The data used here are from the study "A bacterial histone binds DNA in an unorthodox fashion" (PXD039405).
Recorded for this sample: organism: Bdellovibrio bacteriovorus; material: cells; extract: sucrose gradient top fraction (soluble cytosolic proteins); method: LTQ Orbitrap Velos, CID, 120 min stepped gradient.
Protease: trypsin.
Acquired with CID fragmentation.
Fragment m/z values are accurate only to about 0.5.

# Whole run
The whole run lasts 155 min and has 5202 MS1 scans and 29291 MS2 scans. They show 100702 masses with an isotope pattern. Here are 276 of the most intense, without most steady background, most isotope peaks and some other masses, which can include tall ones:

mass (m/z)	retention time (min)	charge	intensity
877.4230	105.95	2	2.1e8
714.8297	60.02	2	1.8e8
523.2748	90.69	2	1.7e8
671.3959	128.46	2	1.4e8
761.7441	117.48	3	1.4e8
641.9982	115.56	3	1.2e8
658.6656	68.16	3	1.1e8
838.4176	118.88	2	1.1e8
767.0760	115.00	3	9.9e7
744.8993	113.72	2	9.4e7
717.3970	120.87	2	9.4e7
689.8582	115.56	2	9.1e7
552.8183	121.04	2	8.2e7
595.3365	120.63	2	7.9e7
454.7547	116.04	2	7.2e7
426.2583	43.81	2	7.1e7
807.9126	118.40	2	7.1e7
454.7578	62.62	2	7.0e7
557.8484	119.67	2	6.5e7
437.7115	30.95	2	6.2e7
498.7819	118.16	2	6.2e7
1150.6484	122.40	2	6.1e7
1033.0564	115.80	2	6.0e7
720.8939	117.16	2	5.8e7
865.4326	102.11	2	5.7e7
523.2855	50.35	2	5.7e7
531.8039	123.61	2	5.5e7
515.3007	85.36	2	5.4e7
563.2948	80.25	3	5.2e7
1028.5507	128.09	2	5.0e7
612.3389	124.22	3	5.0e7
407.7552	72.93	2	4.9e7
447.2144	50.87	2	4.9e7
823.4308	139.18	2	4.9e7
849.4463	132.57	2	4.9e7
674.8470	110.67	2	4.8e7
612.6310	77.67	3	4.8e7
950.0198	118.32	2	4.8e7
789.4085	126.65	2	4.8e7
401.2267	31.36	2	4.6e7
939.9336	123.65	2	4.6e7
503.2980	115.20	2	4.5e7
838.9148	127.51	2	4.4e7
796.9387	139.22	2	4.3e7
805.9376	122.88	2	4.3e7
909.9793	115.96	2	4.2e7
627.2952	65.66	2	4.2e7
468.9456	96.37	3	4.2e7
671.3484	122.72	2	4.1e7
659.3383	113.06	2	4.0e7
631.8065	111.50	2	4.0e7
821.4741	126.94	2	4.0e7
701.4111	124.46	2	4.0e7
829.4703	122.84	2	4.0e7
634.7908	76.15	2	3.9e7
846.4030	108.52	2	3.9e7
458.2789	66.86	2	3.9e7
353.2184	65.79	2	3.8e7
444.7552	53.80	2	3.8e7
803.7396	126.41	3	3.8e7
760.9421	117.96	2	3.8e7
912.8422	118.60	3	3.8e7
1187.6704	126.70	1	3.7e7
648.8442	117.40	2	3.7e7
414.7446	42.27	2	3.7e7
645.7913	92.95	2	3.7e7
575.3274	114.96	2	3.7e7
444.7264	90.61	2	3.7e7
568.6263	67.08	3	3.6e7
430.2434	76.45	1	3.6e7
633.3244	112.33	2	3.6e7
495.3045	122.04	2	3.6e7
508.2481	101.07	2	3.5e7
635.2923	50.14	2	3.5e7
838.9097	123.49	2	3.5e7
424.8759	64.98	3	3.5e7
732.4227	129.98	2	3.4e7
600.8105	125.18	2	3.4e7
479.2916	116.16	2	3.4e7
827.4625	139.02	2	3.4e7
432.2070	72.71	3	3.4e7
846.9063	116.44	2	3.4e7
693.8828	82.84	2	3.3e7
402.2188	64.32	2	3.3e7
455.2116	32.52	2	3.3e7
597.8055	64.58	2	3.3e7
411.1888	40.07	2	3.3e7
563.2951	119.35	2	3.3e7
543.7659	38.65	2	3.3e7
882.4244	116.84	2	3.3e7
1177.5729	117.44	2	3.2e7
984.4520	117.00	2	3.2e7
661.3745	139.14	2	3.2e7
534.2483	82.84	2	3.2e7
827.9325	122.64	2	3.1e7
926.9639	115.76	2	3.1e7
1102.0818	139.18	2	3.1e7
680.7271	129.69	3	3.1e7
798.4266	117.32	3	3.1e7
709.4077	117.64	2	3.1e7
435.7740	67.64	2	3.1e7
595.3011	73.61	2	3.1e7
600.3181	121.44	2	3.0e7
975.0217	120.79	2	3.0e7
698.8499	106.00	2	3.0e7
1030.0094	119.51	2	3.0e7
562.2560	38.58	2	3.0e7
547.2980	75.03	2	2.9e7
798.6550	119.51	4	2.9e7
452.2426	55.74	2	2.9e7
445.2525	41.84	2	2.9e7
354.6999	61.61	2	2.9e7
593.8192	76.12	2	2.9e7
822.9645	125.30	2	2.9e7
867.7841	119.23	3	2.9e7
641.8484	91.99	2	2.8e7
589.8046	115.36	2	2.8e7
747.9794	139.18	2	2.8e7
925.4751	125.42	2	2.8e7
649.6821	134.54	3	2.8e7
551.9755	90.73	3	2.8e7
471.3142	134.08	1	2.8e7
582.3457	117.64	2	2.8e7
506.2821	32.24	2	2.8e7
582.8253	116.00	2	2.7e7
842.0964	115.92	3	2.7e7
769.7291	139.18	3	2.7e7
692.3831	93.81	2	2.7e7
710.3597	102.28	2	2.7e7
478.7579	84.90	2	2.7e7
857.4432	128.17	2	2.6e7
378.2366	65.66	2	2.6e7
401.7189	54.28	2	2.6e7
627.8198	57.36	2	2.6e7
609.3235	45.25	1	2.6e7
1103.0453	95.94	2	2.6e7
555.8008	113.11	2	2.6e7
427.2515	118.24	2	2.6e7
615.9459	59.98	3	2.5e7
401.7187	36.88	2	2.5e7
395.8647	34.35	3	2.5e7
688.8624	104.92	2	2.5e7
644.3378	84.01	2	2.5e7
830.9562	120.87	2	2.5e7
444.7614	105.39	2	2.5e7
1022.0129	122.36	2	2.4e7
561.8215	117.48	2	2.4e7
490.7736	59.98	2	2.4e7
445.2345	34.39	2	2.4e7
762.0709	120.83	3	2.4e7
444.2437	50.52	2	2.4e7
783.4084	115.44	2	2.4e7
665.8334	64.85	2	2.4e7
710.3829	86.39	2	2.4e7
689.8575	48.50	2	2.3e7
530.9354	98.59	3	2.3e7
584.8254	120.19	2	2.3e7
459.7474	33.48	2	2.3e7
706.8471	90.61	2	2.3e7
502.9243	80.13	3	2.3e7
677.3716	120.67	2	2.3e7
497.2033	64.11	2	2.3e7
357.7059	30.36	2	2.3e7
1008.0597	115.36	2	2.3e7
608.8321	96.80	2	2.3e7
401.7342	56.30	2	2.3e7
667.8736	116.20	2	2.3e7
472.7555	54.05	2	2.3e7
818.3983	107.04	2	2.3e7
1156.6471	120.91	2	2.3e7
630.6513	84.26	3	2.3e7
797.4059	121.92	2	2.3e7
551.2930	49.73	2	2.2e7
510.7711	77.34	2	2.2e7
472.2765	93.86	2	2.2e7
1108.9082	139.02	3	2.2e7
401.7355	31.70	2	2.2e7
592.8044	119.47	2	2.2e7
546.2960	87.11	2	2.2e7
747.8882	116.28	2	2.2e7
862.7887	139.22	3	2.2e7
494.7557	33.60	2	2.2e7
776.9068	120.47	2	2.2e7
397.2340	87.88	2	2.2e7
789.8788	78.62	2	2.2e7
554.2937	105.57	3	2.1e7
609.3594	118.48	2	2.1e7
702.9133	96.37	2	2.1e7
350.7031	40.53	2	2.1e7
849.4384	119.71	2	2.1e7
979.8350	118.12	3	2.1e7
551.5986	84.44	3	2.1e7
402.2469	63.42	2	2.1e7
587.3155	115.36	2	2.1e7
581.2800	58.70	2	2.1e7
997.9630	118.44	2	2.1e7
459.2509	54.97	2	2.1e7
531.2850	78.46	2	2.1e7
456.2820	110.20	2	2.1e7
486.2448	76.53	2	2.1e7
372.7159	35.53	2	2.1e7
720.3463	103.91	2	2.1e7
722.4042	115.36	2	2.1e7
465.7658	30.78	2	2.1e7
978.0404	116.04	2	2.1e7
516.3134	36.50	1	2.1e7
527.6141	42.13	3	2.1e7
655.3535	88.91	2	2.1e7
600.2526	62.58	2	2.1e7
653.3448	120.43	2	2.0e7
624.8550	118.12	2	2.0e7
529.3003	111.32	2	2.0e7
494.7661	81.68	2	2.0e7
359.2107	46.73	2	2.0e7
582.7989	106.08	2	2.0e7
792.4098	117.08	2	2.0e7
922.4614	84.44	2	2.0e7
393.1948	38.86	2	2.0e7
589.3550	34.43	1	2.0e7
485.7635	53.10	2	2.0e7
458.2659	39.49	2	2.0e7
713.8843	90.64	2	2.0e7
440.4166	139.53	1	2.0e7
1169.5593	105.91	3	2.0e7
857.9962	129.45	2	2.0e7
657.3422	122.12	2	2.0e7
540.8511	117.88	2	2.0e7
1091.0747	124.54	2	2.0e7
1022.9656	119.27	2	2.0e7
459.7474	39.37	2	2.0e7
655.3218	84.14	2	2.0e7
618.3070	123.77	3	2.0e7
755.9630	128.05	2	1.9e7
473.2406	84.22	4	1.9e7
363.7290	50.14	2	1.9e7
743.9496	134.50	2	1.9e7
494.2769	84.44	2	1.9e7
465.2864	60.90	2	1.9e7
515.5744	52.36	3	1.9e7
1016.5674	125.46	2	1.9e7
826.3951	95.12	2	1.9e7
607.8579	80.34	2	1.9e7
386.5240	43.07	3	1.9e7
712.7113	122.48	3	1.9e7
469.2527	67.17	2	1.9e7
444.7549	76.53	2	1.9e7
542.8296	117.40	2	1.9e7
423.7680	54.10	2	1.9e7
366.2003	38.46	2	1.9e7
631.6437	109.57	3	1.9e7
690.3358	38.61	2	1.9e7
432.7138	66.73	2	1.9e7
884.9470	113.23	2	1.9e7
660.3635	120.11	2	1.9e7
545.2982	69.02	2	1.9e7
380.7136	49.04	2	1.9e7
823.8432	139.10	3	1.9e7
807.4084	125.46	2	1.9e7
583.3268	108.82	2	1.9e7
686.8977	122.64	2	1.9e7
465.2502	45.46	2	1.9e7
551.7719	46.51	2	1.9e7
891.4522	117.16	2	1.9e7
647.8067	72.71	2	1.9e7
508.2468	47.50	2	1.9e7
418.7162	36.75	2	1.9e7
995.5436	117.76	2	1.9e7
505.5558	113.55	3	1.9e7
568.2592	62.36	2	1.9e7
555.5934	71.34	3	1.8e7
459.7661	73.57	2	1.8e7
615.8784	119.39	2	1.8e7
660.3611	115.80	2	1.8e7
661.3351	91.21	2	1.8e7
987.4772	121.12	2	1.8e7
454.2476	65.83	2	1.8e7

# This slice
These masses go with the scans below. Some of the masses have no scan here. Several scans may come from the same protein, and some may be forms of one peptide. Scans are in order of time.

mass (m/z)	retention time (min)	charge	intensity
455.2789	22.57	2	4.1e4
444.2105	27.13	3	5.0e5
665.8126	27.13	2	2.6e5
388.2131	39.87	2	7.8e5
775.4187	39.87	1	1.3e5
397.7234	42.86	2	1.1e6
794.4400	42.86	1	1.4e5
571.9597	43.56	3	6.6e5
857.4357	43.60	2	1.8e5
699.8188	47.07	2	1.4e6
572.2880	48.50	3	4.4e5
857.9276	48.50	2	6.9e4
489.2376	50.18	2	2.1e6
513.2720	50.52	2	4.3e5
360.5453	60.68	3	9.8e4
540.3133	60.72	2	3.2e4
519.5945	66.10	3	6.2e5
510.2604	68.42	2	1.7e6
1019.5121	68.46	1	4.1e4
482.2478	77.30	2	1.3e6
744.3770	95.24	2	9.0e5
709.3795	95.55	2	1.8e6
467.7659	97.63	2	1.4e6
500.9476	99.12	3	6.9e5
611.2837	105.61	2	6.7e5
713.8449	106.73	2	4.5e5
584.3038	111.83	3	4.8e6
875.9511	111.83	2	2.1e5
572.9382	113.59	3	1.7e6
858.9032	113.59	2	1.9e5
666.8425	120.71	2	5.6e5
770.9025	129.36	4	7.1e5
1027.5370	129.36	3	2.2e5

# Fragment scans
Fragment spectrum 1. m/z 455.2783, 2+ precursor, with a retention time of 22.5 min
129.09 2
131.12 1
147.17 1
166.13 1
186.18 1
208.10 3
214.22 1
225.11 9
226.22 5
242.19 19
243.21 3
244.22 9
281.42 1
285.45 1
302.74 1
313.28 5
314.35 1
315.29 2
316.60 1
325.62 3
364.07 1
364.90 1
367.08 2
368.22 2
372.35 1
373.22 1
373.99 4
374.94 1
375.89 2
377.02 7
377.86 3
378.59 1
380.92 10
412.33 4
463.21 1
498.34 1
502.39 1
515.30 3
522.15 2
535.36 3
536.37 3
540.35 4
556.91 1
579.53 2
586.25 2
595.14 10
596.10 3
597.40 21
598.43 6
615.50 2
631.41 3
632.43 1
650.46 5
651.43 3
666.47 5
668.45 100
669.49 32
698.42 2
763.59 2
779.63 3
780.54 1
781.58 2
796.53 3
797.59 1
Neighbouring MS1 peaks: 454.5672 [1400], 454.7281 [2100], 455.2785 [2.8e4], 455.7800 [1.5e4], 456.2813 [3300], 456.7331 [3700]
Possible peptides: {"IQAGKPAPK": 0.99}
Protein: YceI protein (yceI, Q6MP59)
Peaks accounted for: y7+ = 668.45 | y7+ isotope = 669.49 | y6+ = 597.40 | b2+ = 242.19 | y2+ = 244.22 | b2-NH3+ = 225.11 | y6+ isotope = 598.43 | b3+ = 313.28 | y7-H2O+ = 650.46 | b7+ = 666.47 | y4+ = 412.33 | y5+ = 540.35 | y8+ = 796.53 | y1-H2O+ = 129.09 | y8+ isotope = 797.59

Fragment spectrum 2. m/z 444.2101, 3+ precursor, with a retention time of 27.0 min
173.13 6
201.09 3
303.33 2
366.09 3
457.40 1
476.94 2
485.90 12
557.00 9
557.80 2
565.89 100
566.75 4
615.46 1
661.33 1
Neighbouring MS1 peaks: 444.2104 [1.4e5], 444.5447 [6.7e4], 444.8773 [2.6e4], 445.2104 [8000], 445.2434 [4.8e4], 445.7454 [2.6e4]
Possible peptides: {"TVC[Carbamidomethyl]GTGSVHEQR": 0.90}
Protein: Homogentisate 1,2-dioxygenase (hmgA, Q6MIH3)
Peaks accounted for: y10++ = 565.89 | y9++ = 485.90 | y10-H2O++ = 557.00 | a2+ = 173.13 | b2+ = 201.09

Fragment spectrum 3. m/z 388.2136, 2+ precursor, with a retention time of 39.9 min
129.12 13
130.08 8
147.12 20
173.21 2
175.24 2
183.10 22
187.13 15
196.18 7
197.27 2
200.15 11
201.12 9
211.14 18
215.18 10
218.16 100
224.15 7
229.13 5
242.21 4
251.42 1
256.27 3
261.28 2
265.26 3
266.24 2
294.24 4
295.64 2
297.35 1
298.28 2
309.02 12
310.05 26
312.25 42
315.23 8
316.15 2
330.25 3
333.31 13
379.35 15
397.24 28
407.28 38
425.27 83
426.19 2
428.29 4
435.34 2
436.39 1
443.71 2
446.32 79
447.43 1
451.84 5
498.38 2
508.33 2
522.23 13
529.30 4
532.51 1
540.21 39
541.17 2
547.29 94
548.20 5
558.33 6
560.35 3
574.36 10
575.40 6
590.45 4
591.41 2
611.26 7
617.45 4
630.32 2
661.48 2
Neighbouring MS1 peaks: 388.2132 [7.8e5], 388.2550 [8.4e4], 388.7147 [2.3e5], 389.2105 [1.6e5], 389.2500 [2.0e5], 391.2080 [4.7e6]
Possible peptides: {"EVTLDAK": 0.99}
Protein: YceI protein (yceI, Q6MP59)
Peaks accounted for: y2+ = 218.16 | y5+ = 547.29 | b4-H2O+ = 425.27 | y4+ = 446.32 | b3-H2O+ = 312.25 | b5-H2O+ = 540.21 | y1+ = 147.12 | b2-H2O+ = 211.14 | p-H2O++ = 379.35 | y1-H2O+ = 129.12 | y3+ = 333.31 | y2-H2O+ = 200.15 | b6-H2O+ = 611.26 | b5+ = 558.33 | b2+ = 229.13 | y5+ isotope = 548.20 | y5-H2O+ = 529.30 | y4-H2O+ = 428.29 | b3+ = 330.25 | b5-H2O+ isotope = 541.17 | b4-H2O+ isotope = 426.19 | y4+ isotope = 447.43

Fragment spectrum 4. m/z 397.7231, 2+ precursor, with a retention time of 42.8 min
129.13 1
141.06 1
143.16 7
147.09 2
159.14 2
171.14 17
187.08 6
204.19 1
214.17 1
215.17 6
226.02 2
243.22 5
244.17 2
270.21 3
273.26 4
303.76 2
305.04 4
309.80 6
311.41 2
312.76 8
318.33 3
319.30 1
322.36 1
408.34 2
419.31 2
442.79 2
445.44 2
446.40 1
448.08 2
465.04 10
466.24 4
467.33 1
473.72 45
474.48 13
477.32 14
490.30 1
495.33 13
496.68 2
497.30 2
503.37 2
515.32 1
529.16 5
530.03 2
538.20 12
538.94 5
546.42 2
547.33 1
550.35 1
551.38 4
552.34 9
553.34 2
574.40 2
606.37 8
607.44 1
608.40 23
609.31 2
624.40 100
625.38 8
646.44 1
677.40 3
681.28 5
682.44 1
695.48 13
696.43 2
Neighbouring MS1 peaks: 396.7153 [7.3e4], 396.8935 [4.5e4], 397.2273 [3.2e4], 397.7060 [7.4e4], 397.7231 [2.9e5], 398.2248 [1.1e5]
Possible peptides: {"VAFTATGK": 0.99}
Protein: YceI protein (yceI, Q6MP59)
Peaks accounted for: y6+ = 624.40 | b2+ = 171.14 | y5+ = 477.32 | y7+ = 695.48 | y6-H2O+ = 606.37 | y6++ = 312.76 | y6+ isotope = 625.38 | a2+ = 143.16 | y2-NH3+ = 187.08 | b3+ = 318.33 | y7-H2O+ = 677.40 | y7+ isotope = 696.43 | y6-H2O+ isotope = 607.44

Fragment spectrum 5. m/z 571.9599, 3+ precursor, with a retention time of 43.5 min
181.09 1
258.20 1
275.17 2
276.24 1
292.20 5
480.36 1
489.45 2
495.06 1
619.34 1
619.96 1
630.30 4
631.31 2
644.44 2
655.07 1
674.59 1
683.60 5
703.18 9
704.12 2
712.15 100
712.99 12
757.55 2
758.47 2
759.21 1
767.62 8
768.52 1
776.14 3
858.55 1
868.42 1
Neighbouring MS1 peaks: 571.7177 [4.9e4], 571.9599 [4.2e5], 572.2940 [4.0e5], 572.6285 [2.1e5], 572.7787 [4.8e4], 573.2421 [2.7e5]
Possible peptides: {"YQGGANAGHTLVVNGQK": 0.99}
Protein: Adenylosuccinate synthetase (purA, Q6MN06)
Peaks accounted for: y15++ = 712.15 | y15-H2O++ = 703.18 | b2+ = 292.20 | y14++ = 683.60 | y16++ = 776.14 | y9-H2O++ = 489.45 | y8+ = 858.55

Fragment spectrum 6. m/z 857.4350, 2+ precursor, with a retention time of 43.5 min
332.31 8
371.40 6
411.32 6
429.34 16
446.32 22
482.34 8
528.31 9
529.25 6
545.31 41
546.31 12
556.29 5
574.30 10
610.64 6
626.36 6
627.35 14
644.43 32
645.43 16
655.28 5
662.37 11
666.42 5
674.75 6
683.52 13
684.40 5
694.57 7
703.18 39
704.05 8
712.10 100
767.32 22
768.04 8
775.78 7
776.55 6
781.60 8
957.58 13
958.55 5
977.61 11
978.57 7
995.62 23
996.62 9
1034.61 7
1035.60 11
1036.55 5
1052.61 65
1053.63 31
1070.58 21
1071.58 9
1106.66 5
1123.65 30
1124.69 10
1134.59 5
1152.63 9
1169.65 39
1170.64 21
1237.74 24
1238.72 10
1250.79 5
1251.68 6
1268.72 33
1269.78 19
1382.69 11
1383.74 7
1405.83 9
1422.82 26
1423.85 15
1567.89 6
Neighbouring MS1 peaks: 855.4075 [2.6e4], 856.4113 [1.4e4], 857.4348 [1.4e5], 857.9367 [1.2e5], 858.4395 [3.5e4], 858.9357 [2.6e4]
Possible peptides: {"YQGGANAGHTLVVNGQK": 0.99}
Protein: Adenylosuccinate synthetase (purA, Q6MN06)
Peaks accounted for: y15++ = 712.10 | y10+ = 1052.61 | y5+ = 545.31 | y15-H2O++ = 703.18 | b12+ = 1169.65 | b13+ = 1268.72 | y6+ = 644.43 | y10+ isotope = 1053.63 | y11+ = 1123.65 | y15+ = 1422.82 | y12+ = 1237.74 | y9+ = 995.62 | y4+ = 446.32 | b11+ = 1070.58 | b12+ isotope = 1170.64 | b13+ isotope = 1269.78 | y15+ isotope = 1423.85 | y6-NH3+ = 627.35 | y14++ = 683.52 | b10+ = 957.58 | y5+ isotope = 546.31 | b7+ = 662.37 | y10-NH3+ = 1035.60 | b14+ = 1382.69 | y9-H2O+ = 977.61 | b6-NH3+ = 574.30 | y12+ isotope = 1238.72 | y11+ isotope = 1124.69 | b11+ isotope = 1071.58 | y9+ isotope = 996.62 | y15-NH3+ = 1405.83 | y5-NH3+ = 528.31 | b12-NH3+ = 1152.63 | y3+ = 332.31 | b14+ isotope = 1383.74 | y10-H2O+ = 1034.61 | b16+ = 1567.89 | b13-NH3+ = 1251.68 | y10-NH3+ isotope = 1036.55 | y11-NH3+ = 1106.66 | b10+ isotope = 958.55 | b13-H2O+ = 1250.79

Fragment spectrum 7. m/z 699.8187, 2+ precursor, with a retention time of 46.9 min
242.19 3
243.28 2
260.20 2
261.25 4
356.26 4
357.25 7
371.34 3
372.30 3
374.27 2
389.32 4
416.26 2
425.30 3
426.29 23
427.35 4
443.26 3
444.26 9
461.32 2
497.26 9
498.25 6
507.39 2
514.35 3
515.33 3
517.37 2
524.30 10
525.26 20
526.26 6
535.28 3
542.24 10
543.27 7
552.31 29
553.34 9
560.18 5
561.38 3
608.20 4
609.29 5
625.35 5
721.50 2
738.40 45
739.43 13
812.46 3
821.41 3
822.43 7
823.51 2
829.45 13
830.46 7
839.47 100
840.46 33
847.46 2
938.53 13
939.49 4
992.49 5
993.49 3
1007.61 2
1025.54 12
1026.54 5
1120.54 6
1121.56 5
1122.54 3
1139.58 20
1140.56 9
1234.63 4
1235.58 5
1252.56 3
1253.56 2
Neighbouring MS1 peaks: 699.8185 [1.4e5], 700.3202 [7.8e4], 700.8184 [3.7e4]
Possible peptides: {"QMNSVTGEYQNK": 0.99}
Protein: Uncharacterized protein (Bd2383, Q6MKK5)
Peaks accounted for: y7+ = 839.47 | y6+ = 738.40 | y7+ isotope = 840.46 | y4+ = 552.31 | y10+ = 1139.58 | y6+ isotope = 739.43 | y8+ = 938.53 | b8-H2O+ = 829.45 | y9+ = 1025.54 | b5-H2O+ = 542.24 | y10+ isotope = 1140.56 | y4+ isotope = 553.34 | b4-NH3+ = 444.26 | b3-NH3+ = 357.25 | y7-NH3+ = 822.43 | b10-H2O+ = 1120.54 | b5+ = 560.18 | b9-H2O+ = 992.49 | b11-NH3+ = 1235.58 | y9+ isotope = 1026.54 | y8+ isotope = 939.49 | b3-H2O+ = 356.26 | b11-H2O+ = 1234.63 | y2+ = 261.25 | y3+ = 389.32 | y3-NH3+ = 372.30 | b11+ = 1252.56 | y7-H2O+ = 821.41 | b2-H2O+ = 242.19 | y3-H2O+ = 371.34 | b4-H2O+ = 443.26 | y4-NH3+ = 535.28 | b2+ = 260.20 | b3+ = 374.27 | y7-NH3+ isotope = 823.51 | y9-H2O+ = 1007.61 | b8+ = 847.46 | b4+ = 461.32

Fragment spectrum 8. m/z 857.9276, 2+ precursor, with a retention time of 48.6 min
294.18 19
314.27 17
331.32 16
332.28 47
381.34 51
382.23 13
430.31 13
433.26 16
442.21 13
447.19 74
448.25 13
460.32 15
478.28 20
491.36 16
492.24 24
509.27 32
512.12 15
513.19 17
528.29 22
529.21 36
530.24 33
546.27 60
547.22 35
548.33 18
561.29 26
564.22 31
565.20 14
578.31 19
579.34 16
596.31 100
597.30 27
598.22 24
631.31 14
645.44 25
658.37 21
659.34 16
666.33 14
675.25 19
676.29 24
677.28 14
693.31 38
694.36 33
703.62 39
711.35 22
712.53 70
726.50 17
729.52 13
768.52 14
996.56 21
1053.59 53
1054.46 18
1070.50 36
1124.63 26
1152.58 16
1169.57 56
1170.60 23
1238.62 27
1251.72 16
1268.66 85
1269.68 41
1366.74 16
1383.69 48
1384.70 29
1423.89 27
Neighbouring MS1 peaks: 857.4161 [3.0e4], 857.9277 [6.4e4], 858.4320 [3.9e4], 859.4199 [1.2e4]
Relative to scan 6, the neutral mass is about 0.99 Da heavier. Recurring here: that scan's b11+, b12+, b13+, y3+ and y15++.
Possible peptides: {"YQGGANAGHTLVVN[Deamidated]GQK": 0.95}
Protein: Adenylosuccinate synthetase (purA, Q6MN06)
Peaks accounted for: b13+ = 1268.66 | y4+ = 447.19 | y15++ = 712.53 | y5+ = 546.27 | b12+ = 1169.57 | y10+ = 1053.59 | b14+ = 1383.69 | y3+ = 332.28 | b13+ isotope = 1269.68 | b11+ = 1070.50 | b14+ isotope = 1384.70 | y12+ = 1238.62 | y15+ = 1423.89 | y11+ = 1124.63 | y6+ = 645.44 | b12+ isotope = 1170.60 | y5-H2O+ = 528.29 | y9+ = 996.56 | y10+ isotope = 1054.46 | y14+ = 1366.74 | b13-NH3+ = 1251.72 | b12-NH3+ = 1152.58 | b5-NH3+ = 460.32 | y4+ isotope = 448.25 | y8++ or y4-NH3+ = 430.31

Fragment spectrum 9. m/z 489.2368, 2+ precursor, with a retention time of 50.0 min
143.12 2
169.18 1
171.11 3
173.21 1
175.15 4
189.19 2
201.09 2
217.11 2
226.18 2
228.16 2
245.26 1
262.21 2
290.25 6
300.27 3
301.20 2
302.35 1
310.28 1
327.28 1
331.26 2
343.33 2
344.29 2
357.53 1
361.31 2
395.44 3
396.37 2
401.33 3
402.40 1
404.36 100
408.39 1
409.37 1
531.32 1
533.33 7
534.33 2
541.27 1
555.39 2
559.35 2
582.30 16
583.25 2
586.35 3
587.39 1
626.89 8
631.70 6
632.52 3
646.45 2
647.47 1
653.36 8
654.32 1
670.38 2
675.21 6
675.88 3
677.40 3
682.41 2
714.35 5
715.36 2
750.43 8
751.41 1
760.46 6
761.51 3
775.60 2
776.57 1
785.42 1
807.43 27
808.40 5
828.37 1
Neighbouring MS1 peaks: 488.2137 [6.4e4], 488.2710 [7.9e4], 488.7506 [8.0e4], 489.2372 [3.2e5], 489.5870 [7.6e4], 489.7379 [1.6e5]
Possible peptides: {"GIGPAYEDR": 0.99}
Protein: Adenylosuccinate synthetase (purA, Q6MN06)
Peaks accounted for: y7++ = 404.36 | y7+ = 807.43 | y4+ = 582.30 | y5+ = 653.36 | y6+ = 750.43 | y2+ = 290.25 | y7+ isotope = 808.40 | y1+ = 175.15 | b2+ = 171.11 | y3-H2O+ = 401.33 | b7-H2O+ = 670.38 | b3+ = 228.16 | b6+ = 559.35 | y4+ isotope = 583.25 | y5+ isotope = 654.32 | y6+ isotope = 751.41

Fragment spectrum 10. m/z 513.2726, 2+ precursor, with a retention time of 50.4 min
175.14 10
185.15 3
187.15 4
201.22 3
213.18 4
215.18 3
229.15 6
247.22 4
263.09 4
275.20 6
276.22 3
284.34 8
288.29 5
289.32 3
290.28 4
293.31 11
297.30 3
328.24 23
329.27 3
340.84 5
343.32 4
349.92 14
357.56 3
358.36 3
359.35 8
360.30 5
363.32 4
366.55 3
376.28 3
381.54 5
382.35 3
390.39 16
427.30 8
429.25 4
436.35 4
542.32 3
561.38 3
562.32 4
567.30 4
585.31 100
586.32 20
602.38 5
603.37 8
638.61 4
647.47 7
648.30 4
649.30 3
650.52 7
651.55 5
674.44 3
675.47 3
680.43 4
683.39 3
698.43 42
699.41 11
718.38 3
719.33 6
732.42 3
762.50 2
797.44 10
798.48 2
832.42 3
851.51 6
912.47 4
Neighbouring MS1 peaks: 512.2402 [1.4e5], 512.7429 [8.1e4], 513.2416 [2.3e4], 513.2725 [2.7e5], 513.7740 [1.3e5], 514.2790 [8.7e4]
Possible peptides: {"LDVLTGHDR": 0.99}
Protein: Adenylosuccinate synthetase (purA, Q6MN06)
Peaks accounted for: y5+ = 585.31 | y6+ = 698.43 | b3+ = 328.24 | y5+ isotope = 586.32 | y7-H2O++ = 390.39 | y6++ = 349.92 | y5++ = 293.31 | y6+ isotope = 699.41 | y7+ = 797.44 | y1+ = 175.14 | y3+ = 427.30 | y5-H2O++ = 284.34 | b2+ = 229.15 | b8+ = 851.51 | y6-H2O+ = 680.43 | y2+ = 290.28 | y5-H2O+ = 567.30 | y8+ = 912.47 | b5+ = 542.32 | b7-H2O+ = 718.38 | a2+ = 201.22 | y7+ isotope = 798.48

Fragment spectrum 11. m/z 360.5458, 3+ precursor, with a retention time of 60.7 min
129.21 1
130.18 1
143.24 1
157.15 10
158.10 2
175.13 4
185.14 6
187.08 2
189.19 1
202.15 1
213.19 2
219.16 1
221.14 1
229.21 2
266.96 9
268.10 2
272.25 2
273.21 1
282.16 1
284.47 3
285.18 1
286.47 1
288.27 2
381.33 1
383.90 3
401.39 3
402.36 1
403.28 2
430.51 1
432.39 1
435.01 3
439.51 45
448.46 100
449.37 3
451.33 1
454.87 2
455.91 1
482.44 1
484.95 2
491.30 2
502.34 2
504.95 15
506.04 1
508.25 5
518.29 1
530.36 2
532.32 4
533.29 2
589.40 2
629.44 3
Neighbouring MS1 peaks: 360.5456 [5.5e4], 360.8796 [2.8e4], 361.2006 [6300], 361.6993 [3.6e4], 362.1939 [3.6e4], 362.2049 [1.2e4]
Possible peptides: {"AIEHVEIIR": 0.99}
Protein: Lysine 2,3-aminomutase (kamA, Q6MI32)
Peaks accounted for: y7++ = 448.46 | y7-H2O++ = 439.51 | y8++ = 504.95 | a2+ or y1-H2O+ = 157.15 | b5-H2O++ = 266.96 | b2+ = 185.14 | b5-H2O+ = 532.32 | y1+ = 175.13 | y3+ = 401.39 | y6++ = 383.90 | y5+ = 629.44 | y4+ = 530.36 | y3+ isotope = 402.36

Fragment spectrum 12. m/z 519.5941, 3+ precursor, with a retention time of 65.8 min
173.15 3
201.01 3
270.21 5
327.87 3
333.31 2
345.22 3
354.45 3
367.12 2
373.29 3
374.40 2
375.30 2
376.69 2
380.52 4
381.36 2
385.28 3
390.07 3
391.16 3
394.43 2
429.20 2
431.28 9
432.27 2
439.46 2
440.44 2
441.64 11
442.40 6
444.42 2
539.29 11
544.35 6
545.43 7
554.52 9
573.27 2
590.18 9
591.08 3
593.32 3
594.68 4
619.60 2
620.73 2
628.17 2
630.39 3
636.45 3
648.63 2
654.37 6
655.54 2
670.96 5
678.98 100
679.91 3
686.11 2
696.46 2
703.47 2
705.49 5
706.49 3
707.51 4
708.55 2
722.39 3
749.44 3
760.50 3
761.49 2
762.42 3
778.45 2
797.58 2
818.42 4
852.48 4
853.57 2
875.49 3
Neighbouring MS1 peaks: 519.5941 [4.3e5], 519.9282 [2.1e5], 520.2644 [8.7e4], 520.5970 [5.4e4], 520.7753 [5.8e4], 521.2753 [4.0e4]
Possible peptides: {"SIPAGSYNIDPAHSK": 0.99}
Protein: YceI protein (yceI, Q6MP59)
Peaks accounted for: y13++ = 678.98 | y5+ = 539.29 | y8++ = 441.64 | y6+ = 654.37 | a2+ = 173.15 | y12++ = 630.39 | y6+ isotope = 655.54

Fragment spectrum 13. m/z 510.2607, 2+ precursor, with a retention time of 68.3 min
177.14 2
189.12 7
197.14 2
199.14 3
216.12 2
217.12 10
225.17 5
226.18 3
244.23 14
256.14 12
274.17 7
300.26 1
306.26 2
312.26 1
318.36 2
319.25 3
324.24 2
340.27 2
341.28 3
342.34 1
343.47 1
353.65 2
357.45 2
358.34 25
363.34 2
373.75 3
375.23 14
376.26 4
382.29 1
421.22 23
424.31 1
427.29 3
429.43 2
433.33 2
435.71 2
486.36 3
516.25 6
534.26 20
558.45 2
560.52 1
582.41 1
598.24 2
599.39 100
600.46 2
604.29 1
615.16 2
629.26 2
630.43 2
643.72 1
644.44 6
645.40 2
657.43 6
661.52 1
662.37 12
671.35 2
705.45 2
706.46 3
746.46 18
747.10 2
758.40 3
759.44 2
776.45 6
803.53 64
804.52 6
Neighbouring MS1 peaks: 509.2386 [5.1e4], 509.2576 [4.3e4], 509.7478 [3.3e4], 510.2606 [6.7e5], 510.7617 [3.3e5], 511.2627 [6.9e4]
Possible peptides: {"DTGFLQNPK": 0.99}
Protein: Adenylosuccinate synthetase (purA, Q6MN06)
Peaks accounted for: y5+ = 599.39 | y7+ = 803.53 | y3+ = 358.34 | b4+ = 421.22 | b5+ = 534.26 | y6+ = 746.46 | y2+ = 244.23 | b3-H2O+ = 256.14 | b6+ = 662.37 | b2+ = 217.12 | b3+ = 274.17 | a2+ = 189.12 | y7+ isotope = 804.52 | b6-H2O+ = 644.44 | b5-H2O+ = 516.25 | b7+ = 776.45 | y3-NH3+ = 341.28 | b7-H2O+ = 758.40 | y6++ = 373.75 | y4+ = 486.36 | b2-H2O+ = 199.14 | y5+ isotope = 600.46

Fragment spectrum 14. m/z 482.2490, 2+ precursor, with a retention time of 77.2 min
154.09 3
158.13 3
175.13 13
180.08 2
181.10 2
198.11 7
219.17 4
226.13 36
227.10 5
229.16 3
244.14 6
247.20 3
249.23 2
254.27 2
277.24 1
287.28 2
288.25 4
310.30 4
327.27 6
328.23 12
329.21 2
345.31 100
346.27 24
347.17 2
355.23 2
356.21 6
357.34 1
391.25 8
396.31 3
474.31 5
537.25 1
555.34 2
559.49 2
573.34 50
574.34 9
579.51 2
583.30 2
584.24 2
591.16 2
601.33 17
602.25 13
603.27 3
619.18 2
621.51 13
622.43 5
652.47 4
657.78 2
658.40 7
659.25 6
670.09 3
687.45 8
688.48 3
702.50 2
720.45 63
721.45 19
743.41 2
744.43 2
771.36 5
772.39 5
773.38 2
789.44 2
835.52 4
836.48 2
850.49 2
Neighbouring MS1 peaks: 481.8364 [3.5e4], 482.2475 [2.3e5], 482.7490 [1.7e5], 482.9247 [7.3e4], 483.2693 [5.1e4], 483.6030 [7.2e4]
Possible peptides: {"QDFVEGIR": 0.99}
Protein: Homogentisate 1,2-dioxygenase (hmgA, Q6MIH3)
Peaks accounted for: y3+ = 345.31 | y6+ = 720.45 | y5+ = 573.34 | b2-H2O+ = 226.13 | y6+ isotope = 721.45 | b5-H2O+ = 601.33 | y1+ = 175.13 | y3-NH3+ = 328.23 | y5+ isotope = 574.34 | b3+ = 391.25 | b6-H2O+ = 658.40 | y3-H2O+ = 327.27 | b2+ = 244.14 | b7-H2O+ = 771.36 | y4+ = 474.31 | y2+ = 288.25 | y7+ = 835.52 | y1-NH3+ = 158.13 | y5++ = 287.28 | b5+ = 619.18 | b7+ = 789.44 | y7+ isotope = 836.48

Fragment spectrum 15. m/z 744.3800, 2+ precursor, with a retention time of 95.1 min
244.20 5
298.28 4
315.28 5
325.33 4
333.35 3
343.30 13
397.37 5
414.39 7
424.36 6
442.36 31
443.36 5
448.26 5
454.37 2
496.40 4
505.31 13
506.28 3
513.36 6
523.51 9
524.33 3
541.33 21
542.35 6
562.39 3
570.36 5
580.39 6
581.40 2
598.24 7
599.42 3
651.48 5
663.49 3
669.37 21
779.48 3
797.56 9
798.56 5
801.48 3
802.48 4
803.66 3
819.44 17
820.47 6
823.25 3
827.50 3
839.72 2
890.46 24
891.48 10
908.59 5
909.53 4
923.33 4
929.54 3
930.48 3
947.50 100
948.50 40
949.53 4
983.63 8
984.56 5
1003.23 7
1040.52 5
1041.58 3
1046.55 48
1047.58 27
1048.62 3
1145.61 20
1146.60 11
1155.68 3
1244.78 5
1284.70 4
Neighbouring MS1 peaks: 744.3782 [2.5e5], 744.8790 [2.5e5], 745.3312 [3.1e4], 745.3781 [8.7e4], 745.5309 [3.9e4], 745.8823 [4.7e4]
Possible peptides: {"SGVVVVGAQWGDEGK": 0.99}
Protein: Adenylosuccinate synthetase (purA, Q6MN06)
Peaks accounted for: y9+ = 947.50 | y10+ = 1046.55 | y9+ isotope = 948.50 | b5+ = 442.36 | y10+ isotope = 1047.58 | y8+ = 890.46 | b6+ = 541.33 | b8+ = 669.37 | y11+ = 1145.61 | y7+ = 819.44 | b4+ = 343.30 | y5+ = 505.31 | y11+ isotope = 1146.60 | y8+ isotope = 891.48 | b9+ = 797.56 | b6-H2O+ = 523.51 | b10+ = 983.63 | a5+ = 414.39 | b6+ isotope = 542.35 | b5-H2O+ = 424.36 | b7-H2O+ = 580.39 | a6+ = 513.36 | y7+ isotope = 820.47 | b8-H2O+ = 651.48 | b11+ = 1040.52 | b3+ = 244.20 | b5+ isotope = 443.36 | y4+ = 448.26 | b10+ isotope = 984.56 | y12+ = 1244.78 | b9+ isotope = 798.56 | b13+ = 1284.70 | y7-NH3+ = 802.48 | b4-H2O+ = 325.33 | b6-H2O+ isotope = 524.33 | y9-H2O+ = 929.54 | y3+ = 333.35 | b11+ isotope = 1041.58 | y5+ isotope = 506.28 | b12+ = 1155.68 | b9-H2O+ = 779.48 | y7-H2O+ = 801.48 | y7-NH3+ isotope = 803.66 | b7-H2O+ isotope = 581.40

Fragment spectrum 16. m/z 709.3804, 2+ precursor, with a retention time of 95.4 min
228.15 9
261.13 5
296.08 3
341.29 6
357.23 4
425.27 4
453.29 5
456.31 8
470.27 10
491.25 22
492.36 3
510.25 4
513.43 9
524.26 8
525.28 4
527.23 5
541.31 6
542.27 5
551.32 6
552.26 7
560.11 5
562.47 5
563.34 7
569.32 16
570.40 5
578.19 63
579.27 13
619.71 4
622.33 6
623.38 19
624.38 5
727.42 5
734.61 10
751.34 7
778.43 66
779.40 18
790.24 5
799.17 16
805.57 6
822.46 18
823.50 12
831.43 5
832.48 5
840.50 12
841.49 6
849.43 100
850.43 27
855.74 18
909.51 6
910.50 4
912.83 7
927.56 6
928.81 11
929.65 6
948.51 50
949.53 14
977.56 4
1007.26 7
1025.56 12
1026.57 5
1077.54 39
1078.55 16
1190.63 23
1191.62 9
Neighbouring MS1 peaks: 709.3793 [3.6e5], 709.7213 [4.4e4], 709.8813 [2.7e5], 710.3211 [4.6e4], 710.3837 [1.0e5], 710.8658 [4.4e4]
Possible peptides: {"LNIEVASISTENK": 0.99}
Protein: YceI protein (yceI, Q6MP59)
Peaks accounted for: y8+ = 849.43 | y7+ = 778.43 | y5+ = 578.19 | y9+ = 948.51 | y10+ = 1077.54 | y8+ isotope = 850.43 | y11+ = 1190.63 | y4+ = 491.25 | b6-NH3+ = 623.38 | b8-H2O+ = 822.46 | y7+ isotope = 779.40 | b5+ = 569.32 | y10+ isotope = 1078.55 | y9+ isotope = 949.53 | y5+ isotope = 579.27 | b8+ = 840.50 | b4+ = 470.27 | y11+ isotope = 1191.62 | b2+ = 228.15 | b5-NH3+ = 552.26 | b9+ = 927.56 | b6-H2O+ = 622.33 | b9-H2O+ = 909.51 | a5+ = 541.31 | b8+ isotope = 841.49 | b5-H2O+ = 551.32 | b3+ = 341.29 | b7+ = 727.42 | b4-NH3+ = 453.29 | b5+ isotope = 570.40 | b6-NH3+ isotope = 624.38 | y8-NH3+ = 832.48 | y2+ = 261.13 | y8-H2O+ = 831.43 | y8++ = 425.27 | y4+ isotope = 492.36

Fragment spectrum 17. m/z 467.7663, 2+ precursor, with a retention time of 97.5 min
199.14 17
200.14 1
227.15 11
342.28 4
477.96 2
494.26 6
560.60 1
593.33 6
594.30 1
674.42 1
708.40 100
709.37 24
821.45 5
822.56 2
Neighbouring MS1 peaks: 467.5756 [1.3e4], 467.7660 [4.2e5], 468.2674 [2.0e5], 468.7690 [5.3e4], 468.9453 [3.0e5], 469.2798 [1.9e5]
Possible peptides: {"LIDVFAEK": 0.99}
Protein: Adenylosuccinate synthetase (purA, Q6MN06)
Peaks accounted for: y6+ = 708.40 | y6+ isotope = 709.37 | a2+ = 199.14 | b2+ = 227.15 | y4+ = 494.26 | y5+ = 593.33 | y7+ = 821.45 | b3+ = 342.28 | y7+ isotope = 822.56 | y5+ isotope = 594.30

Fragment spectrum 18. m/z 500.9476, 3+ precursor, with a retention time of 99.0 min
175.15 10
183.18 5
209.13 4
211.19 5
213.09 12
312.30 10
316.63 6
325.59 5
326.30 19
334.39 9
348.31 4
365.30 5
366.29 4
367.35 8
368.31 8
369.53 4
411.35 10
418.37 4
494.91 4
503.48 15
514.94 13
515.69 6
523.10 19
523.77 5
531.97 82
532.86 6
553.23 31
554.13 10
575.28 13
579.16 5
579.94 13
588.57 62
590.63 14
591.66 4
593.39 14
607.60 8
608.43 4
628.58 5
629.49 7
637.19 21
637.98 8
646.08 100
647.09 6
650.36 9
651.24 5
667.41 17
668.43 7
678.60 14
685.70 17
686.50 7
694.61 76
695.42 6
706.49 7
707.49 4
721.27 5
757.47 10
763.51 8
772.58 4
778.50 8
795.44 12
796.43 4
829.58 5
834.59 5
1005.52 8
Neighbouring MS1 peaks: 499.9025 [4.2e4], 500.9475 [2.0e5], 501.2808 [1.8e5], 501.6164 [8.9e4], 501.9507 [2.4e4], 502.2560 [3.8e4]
Possible peptides: {"LPDLGPIGANGLAHR": 0.99}
Protein: Homogentisate 1,2-dioxygenase (hmgA, Q6MIH3)
Peaks accounted for: y13++ = 646.08 | y11++ = 531.97 | y14++ = 694.61 | y12++ = 588.57 | y5+ = 553.23 | b3+ = 326.30 | y6+ = 667.41 | y10++ or b11++ = 503.48 | b6+ = 593.39 | b6-H2O+ = 575.28 | y8+ = 795.44 | y1+ = 175.15 | y5+ isotope = 554.13 | a4+ = 411.35 | y2+ = 312.30 | y6-NH3+ = 650.36 | y6++ = 334.39 | b8+ = 763.51 | b7+ = 706.49 | y6+ isotope = 668.43 | b9+ = 834.59 | a2+ = 183.18 | b2+ = 211.19 | y3-H2O+ = 365.30 | y8+ isotope = 796.43 | b7+ isotope = 707.49

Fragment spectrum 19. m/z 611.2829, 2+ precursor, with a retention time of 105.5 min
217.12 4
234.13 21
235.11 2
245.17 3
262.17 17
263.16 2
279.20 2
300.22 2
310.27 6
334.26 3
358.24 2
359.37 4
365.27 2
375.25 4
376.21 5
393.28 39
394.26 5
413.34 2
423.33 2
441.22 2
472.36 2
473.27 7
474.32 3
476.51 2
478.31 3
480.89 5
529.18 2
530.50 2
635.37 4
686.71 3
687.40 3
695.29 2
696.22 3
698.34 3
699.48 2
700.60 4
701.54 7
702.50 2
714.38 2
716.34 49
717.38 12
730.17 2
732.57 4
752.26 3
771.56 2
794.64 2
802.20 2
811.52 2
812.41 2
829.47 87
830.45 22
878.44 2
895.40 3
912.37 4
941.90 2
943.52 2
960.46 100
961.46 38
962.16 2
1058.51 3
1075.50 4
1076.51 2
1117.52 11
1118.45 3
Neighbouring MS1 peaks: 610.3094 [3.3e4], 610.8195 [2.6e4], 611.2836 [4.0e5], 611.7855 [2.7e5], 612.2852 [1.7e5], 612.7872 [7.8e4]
Possible peptides: {"NFMLENYYK": 0.99}
Protein: Adenylosuccinate synthetase (purA, Q6MN06)
Peaks accounted for: y7+ = 960.46 | y6+ = 829.47 | y5+ = 716.34 | b3+ = 393.28 | y7+ isotope = 961.46 | y6+ isotope = 830.45 | a2+ = 234.13 | b2+ = 262.17 | y5+ isotope = 717.38 | y3+ = 473.27 | y2+ = 310.27 | y7++ = 480.89 | b3-NH3+ = 376.21 | b3+ isotope = 394.26 | b8+ = 1075.50 | b7+ = 912.37 | b3-H2O+ = 375.25 | b5+ = 635.37 | b7-NH3+ = 895.40 | b2-NH3+ = 245.17 | a4+ = 478.31 | y5-H2O+ = 698.34 | b8-NH3+ = 1058.51 | y6-NH3+ = 812.41 | y7-NH3+ = 943.52 | a3+ = 365.27 | b8+ isotope = 1076.51

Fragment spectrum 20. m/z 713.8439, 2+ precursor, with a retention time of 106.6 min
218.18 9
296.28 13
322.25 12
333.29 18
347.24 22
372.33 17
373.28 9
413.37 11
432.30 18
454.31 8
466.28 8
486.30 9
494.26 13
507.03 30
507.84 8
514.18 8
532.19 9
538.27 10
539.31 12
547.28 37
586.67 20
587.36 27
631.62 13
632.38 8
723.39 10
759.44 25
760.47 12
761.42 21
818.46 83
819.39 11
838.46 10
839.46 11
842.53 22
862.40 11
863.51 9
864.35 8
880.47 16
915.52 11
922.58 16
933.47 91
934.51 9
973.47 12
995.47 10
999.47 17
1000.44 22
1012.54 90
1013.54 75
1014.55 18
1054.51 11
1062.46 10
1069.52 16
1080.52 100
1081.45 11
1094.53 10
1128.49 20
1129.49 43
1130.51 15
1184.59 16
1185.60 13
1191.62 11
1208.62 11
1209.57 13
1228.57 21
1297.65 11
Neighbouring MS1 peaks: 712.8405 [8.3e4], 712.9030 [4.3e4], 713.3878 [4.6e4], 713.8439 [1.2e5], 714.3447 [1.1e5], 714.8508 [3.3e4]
Possible peptides: {"FAQFDGTLDVDAK": 0.99}
Protein: YceI protein (yceI, Q6MP59)
Peaks accounted for: y10+ = 1080.52 | y9+ = 933.47 | y8+ = 818.46 | y5+ = 547.28 | b3+ = 347.24 | y7+ = 761.42 | y4+ = 432.30 | y3+ = 333.29 | b8+ = 880.47 | b4+ = 494.26 | b11+ = 1209.57 | y9-H2O+ = 915.52 | b8-H2O+ = 862.40 | y8+ isotope = 819.39 | y10+ isotope = 1081.45 | y11-NH3+ or b11-H2O+ = 1191.62 | y11+ = 1208.62 | b10+ = 1094.53 | b9+ = 995.47 | y9+ isotope = 934.51 | y2+ = 218.18 | a4+ = 466.28

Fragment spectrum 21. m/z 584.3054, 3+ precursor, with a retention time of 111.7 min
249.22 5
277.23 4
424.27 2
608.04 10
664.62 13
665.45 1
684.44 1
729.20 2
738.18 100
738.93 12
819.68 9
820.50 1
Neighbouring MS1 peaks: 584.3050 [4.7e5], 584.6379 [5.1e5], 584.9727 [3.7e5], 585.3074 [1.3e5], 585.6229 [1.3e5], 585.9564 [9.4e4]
Possible peptides: {"IYFITDQSVSALEHK": 0.90}
Protein: Uncharacterized protein (Bd2383, Q6MKK5)
Peaks accounted for: y13++ = 738.18 | y12++ = 664.62 | y11++ = 608.04 | y14++ = 819.68 | a2+ = 249.22 | b2+ = 277.23 | b3+ = 424.27 | y6+ = 684.44

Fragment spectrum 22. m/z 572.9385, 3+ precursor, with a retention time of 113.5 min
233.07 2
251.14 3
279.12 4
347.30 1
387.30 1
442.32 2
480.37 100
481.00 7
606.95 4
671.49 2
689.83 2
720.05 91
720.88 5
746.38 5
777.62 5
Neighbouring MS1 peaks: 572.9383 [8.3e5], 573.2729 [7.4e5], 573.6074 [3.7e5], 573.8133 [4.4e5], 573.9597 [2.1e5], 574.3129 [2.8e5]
Possible peptides: {"YDPEDTLHALNIC[Carbamidomethyl]R": 0.99}
Protein: Uncharacterized protein (Bd2383, Q6MKK5)
Peaks accounted for: y12+++ = 480.37 | y12++ = 720.05 | y6+ = 746.38 | y13++ = 777.62 | b2+ = 279.12 | y10++ = 606.95 | a2+ = 251.14 | y11++ = 671.49

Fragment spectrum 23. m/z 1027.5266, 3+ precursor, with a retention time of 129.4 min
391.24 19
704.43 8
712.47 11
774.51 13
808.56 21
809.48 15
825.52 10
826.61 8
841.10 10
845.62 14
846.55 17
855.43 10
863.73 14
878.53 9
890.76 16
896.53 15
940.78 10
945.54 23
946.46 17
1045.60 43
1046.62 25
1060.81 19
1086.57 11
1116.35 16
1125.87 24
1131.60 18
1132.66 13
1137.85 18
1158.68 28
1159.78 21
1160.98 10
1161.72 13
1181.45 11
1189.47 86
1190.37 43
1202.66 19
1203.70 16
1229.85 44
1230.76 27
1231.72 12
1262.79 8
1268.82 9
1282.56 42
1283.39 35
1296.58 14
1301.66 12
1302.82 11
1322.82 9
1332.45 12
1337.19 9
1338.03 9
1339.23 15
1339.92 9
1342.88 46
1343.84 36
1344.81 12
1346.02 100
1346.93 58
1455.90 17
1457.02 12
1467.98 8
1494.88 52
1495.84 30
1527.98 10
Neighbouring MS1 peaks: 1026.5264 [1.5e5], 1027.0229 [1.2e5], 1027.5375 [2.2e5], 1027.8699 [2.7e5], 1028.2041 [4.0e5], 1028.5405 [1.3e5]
Possible peptides: {"FAGELWGAEIGHSPLDVVAWHGNFVPFK": 0.90}
Protein: Homogentisate 1,2-dioxygenase (hmgA, Q6MIH3)
Peaks accounted for: b25++ = 1346.02 | y22++ = 1189.47 | y23++ = 1282.56 | y8+ = 945.54 | y7+ = 808.56 | y19++ = 1060.81 | y10+ = 1202.66 | y3+ = 391.24 | y9+ or b11+ = 1131.60 | y8+ isotope = 946.46 | y10+ isotope = 1203.70 | b17++ = 890.76 | y15++ = 863.73 | b15-H2O++ or y21+++ = 774.51 | y11+ = 1301.66 | y11+ isotope = 1302.82 | b16++ = 841.10 | b6+ = 704.43 | b27++ = 1467.98

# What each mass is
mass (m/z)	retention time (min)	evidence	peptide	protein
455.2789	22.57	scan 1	IQAGKPAPK	yceI
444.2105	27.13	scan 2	TVC[Carbamidomethyl]GTGSVHEQR	hmgA
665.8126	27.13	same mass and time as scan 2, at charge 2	TVC[Carbamidomethyl]GTGSVHEQR	hmgA
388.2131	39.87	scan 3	EVTLDAK	yceI
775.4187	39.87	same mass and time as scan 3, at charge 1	EVTLDAK	yceI
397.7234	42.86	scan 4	VAFTATGK	yceI
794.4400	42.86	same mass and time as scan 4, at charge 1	VAFTATGK	yceI
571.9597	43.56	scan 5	YQGGANAGHTLVVNGQK	purA
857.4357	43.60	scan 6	YQGGANAGHTLVVNGQK	purA
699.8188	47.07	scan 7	QMNSVTGEYQNK	Uncharacterized protein (Q6MKK5)
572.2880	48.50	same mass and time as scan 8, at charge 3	YQGGANAGHTLVVN[Deamidated]GQK	purA
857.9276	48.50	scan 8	YQGGANAGHTLVVN[Deamidated]GQK	purA
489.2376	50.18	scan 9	GIGPAYEDR	purA
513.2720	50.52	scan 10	LDVLTGHDR	purA
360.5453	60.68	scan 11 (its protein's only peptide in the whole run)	AIEHVEIIR	kamA (rests on one peptide)
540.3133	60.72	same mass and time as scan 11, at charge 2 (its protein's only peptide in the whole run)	AIEHVEIIR	kamA (rests on one peptide)
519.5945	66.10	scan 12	SIPAGSYNIDPAHSK	yceI
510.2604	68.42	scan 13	DTGFLQNPK	purA
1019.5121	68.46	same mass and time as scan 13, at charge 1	DTGFLQNPK	purA
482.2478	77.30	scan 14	QDFVEGIR	hmgA
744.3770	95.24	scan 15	SGVVVVGAQWGDEGK	purA
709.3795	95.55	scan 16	LNIEVASISTENK	yceI
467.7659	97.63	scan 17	LIDVFAEK	purA
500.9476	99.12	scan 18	LPDLGPIGANGLAHR	hmgA
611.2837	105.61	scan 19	NFMLENYYK	purA
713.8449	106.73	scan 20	FAQFDGTLDVDAK	yceI
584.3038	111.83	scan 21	IYFITDQSVSALEHK	Uncharacterized protein (Q6MKK5)
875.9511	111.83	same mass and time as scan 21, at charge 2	IYFITDQSVSALEHK	Uncharacterized protein (Q6MKK5)
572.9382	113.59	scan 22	YDPEDTLHALNIC[Carbamidomethyl]R	Uncharacterized protein (Q6MKK5)
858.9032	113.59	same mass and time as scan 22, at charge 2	YDPEDTLHALNIC[Carbamidomethyl]R	Uncharacterized protein (Q6MKK5)
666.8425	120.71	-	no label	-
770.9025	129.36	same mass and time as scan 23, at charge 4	FAGELWGAEIGHSPLDVVAWHGNFVPFK	hmgA
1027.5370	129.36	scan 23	FAGELWGAEIGHSPLDVVAWHGNFVPFK	hmgA

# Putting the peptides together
- Scans 1, 3, 4, 12, 16 and 20: 6 peptides of YceI protein (yceI, Q6MP59). These scans cover residues 21-35, 52-64, 72-84, 132-138, 152-159 and 189-197 of its 199 residues.
- Scans 2, 14, 18 and 23: 4 peptides of Homogentisate 1,2-dioxygenase (hmgA, Q6MIH3). These scans cover residues 116-135, 219-233 and 256-283 of its 441 residues.
- Scans 5, 6, 8, 9, 10, 13, 15, 17 and 19: 7 peptides of Adenylosuccinate synthetase (purA, Q6MN06). These scans cover residues 2-16, 19-26, 33-49, 88-96, 133-141, 170-178 and 334-342 of its 432 residues.
- Scans 7, 21 and 22: 3 peptides of Uncharacterized protein (Bd2383, Q6MKK5). These scans cover residues 71-85 and 152-177 of its 215 residues.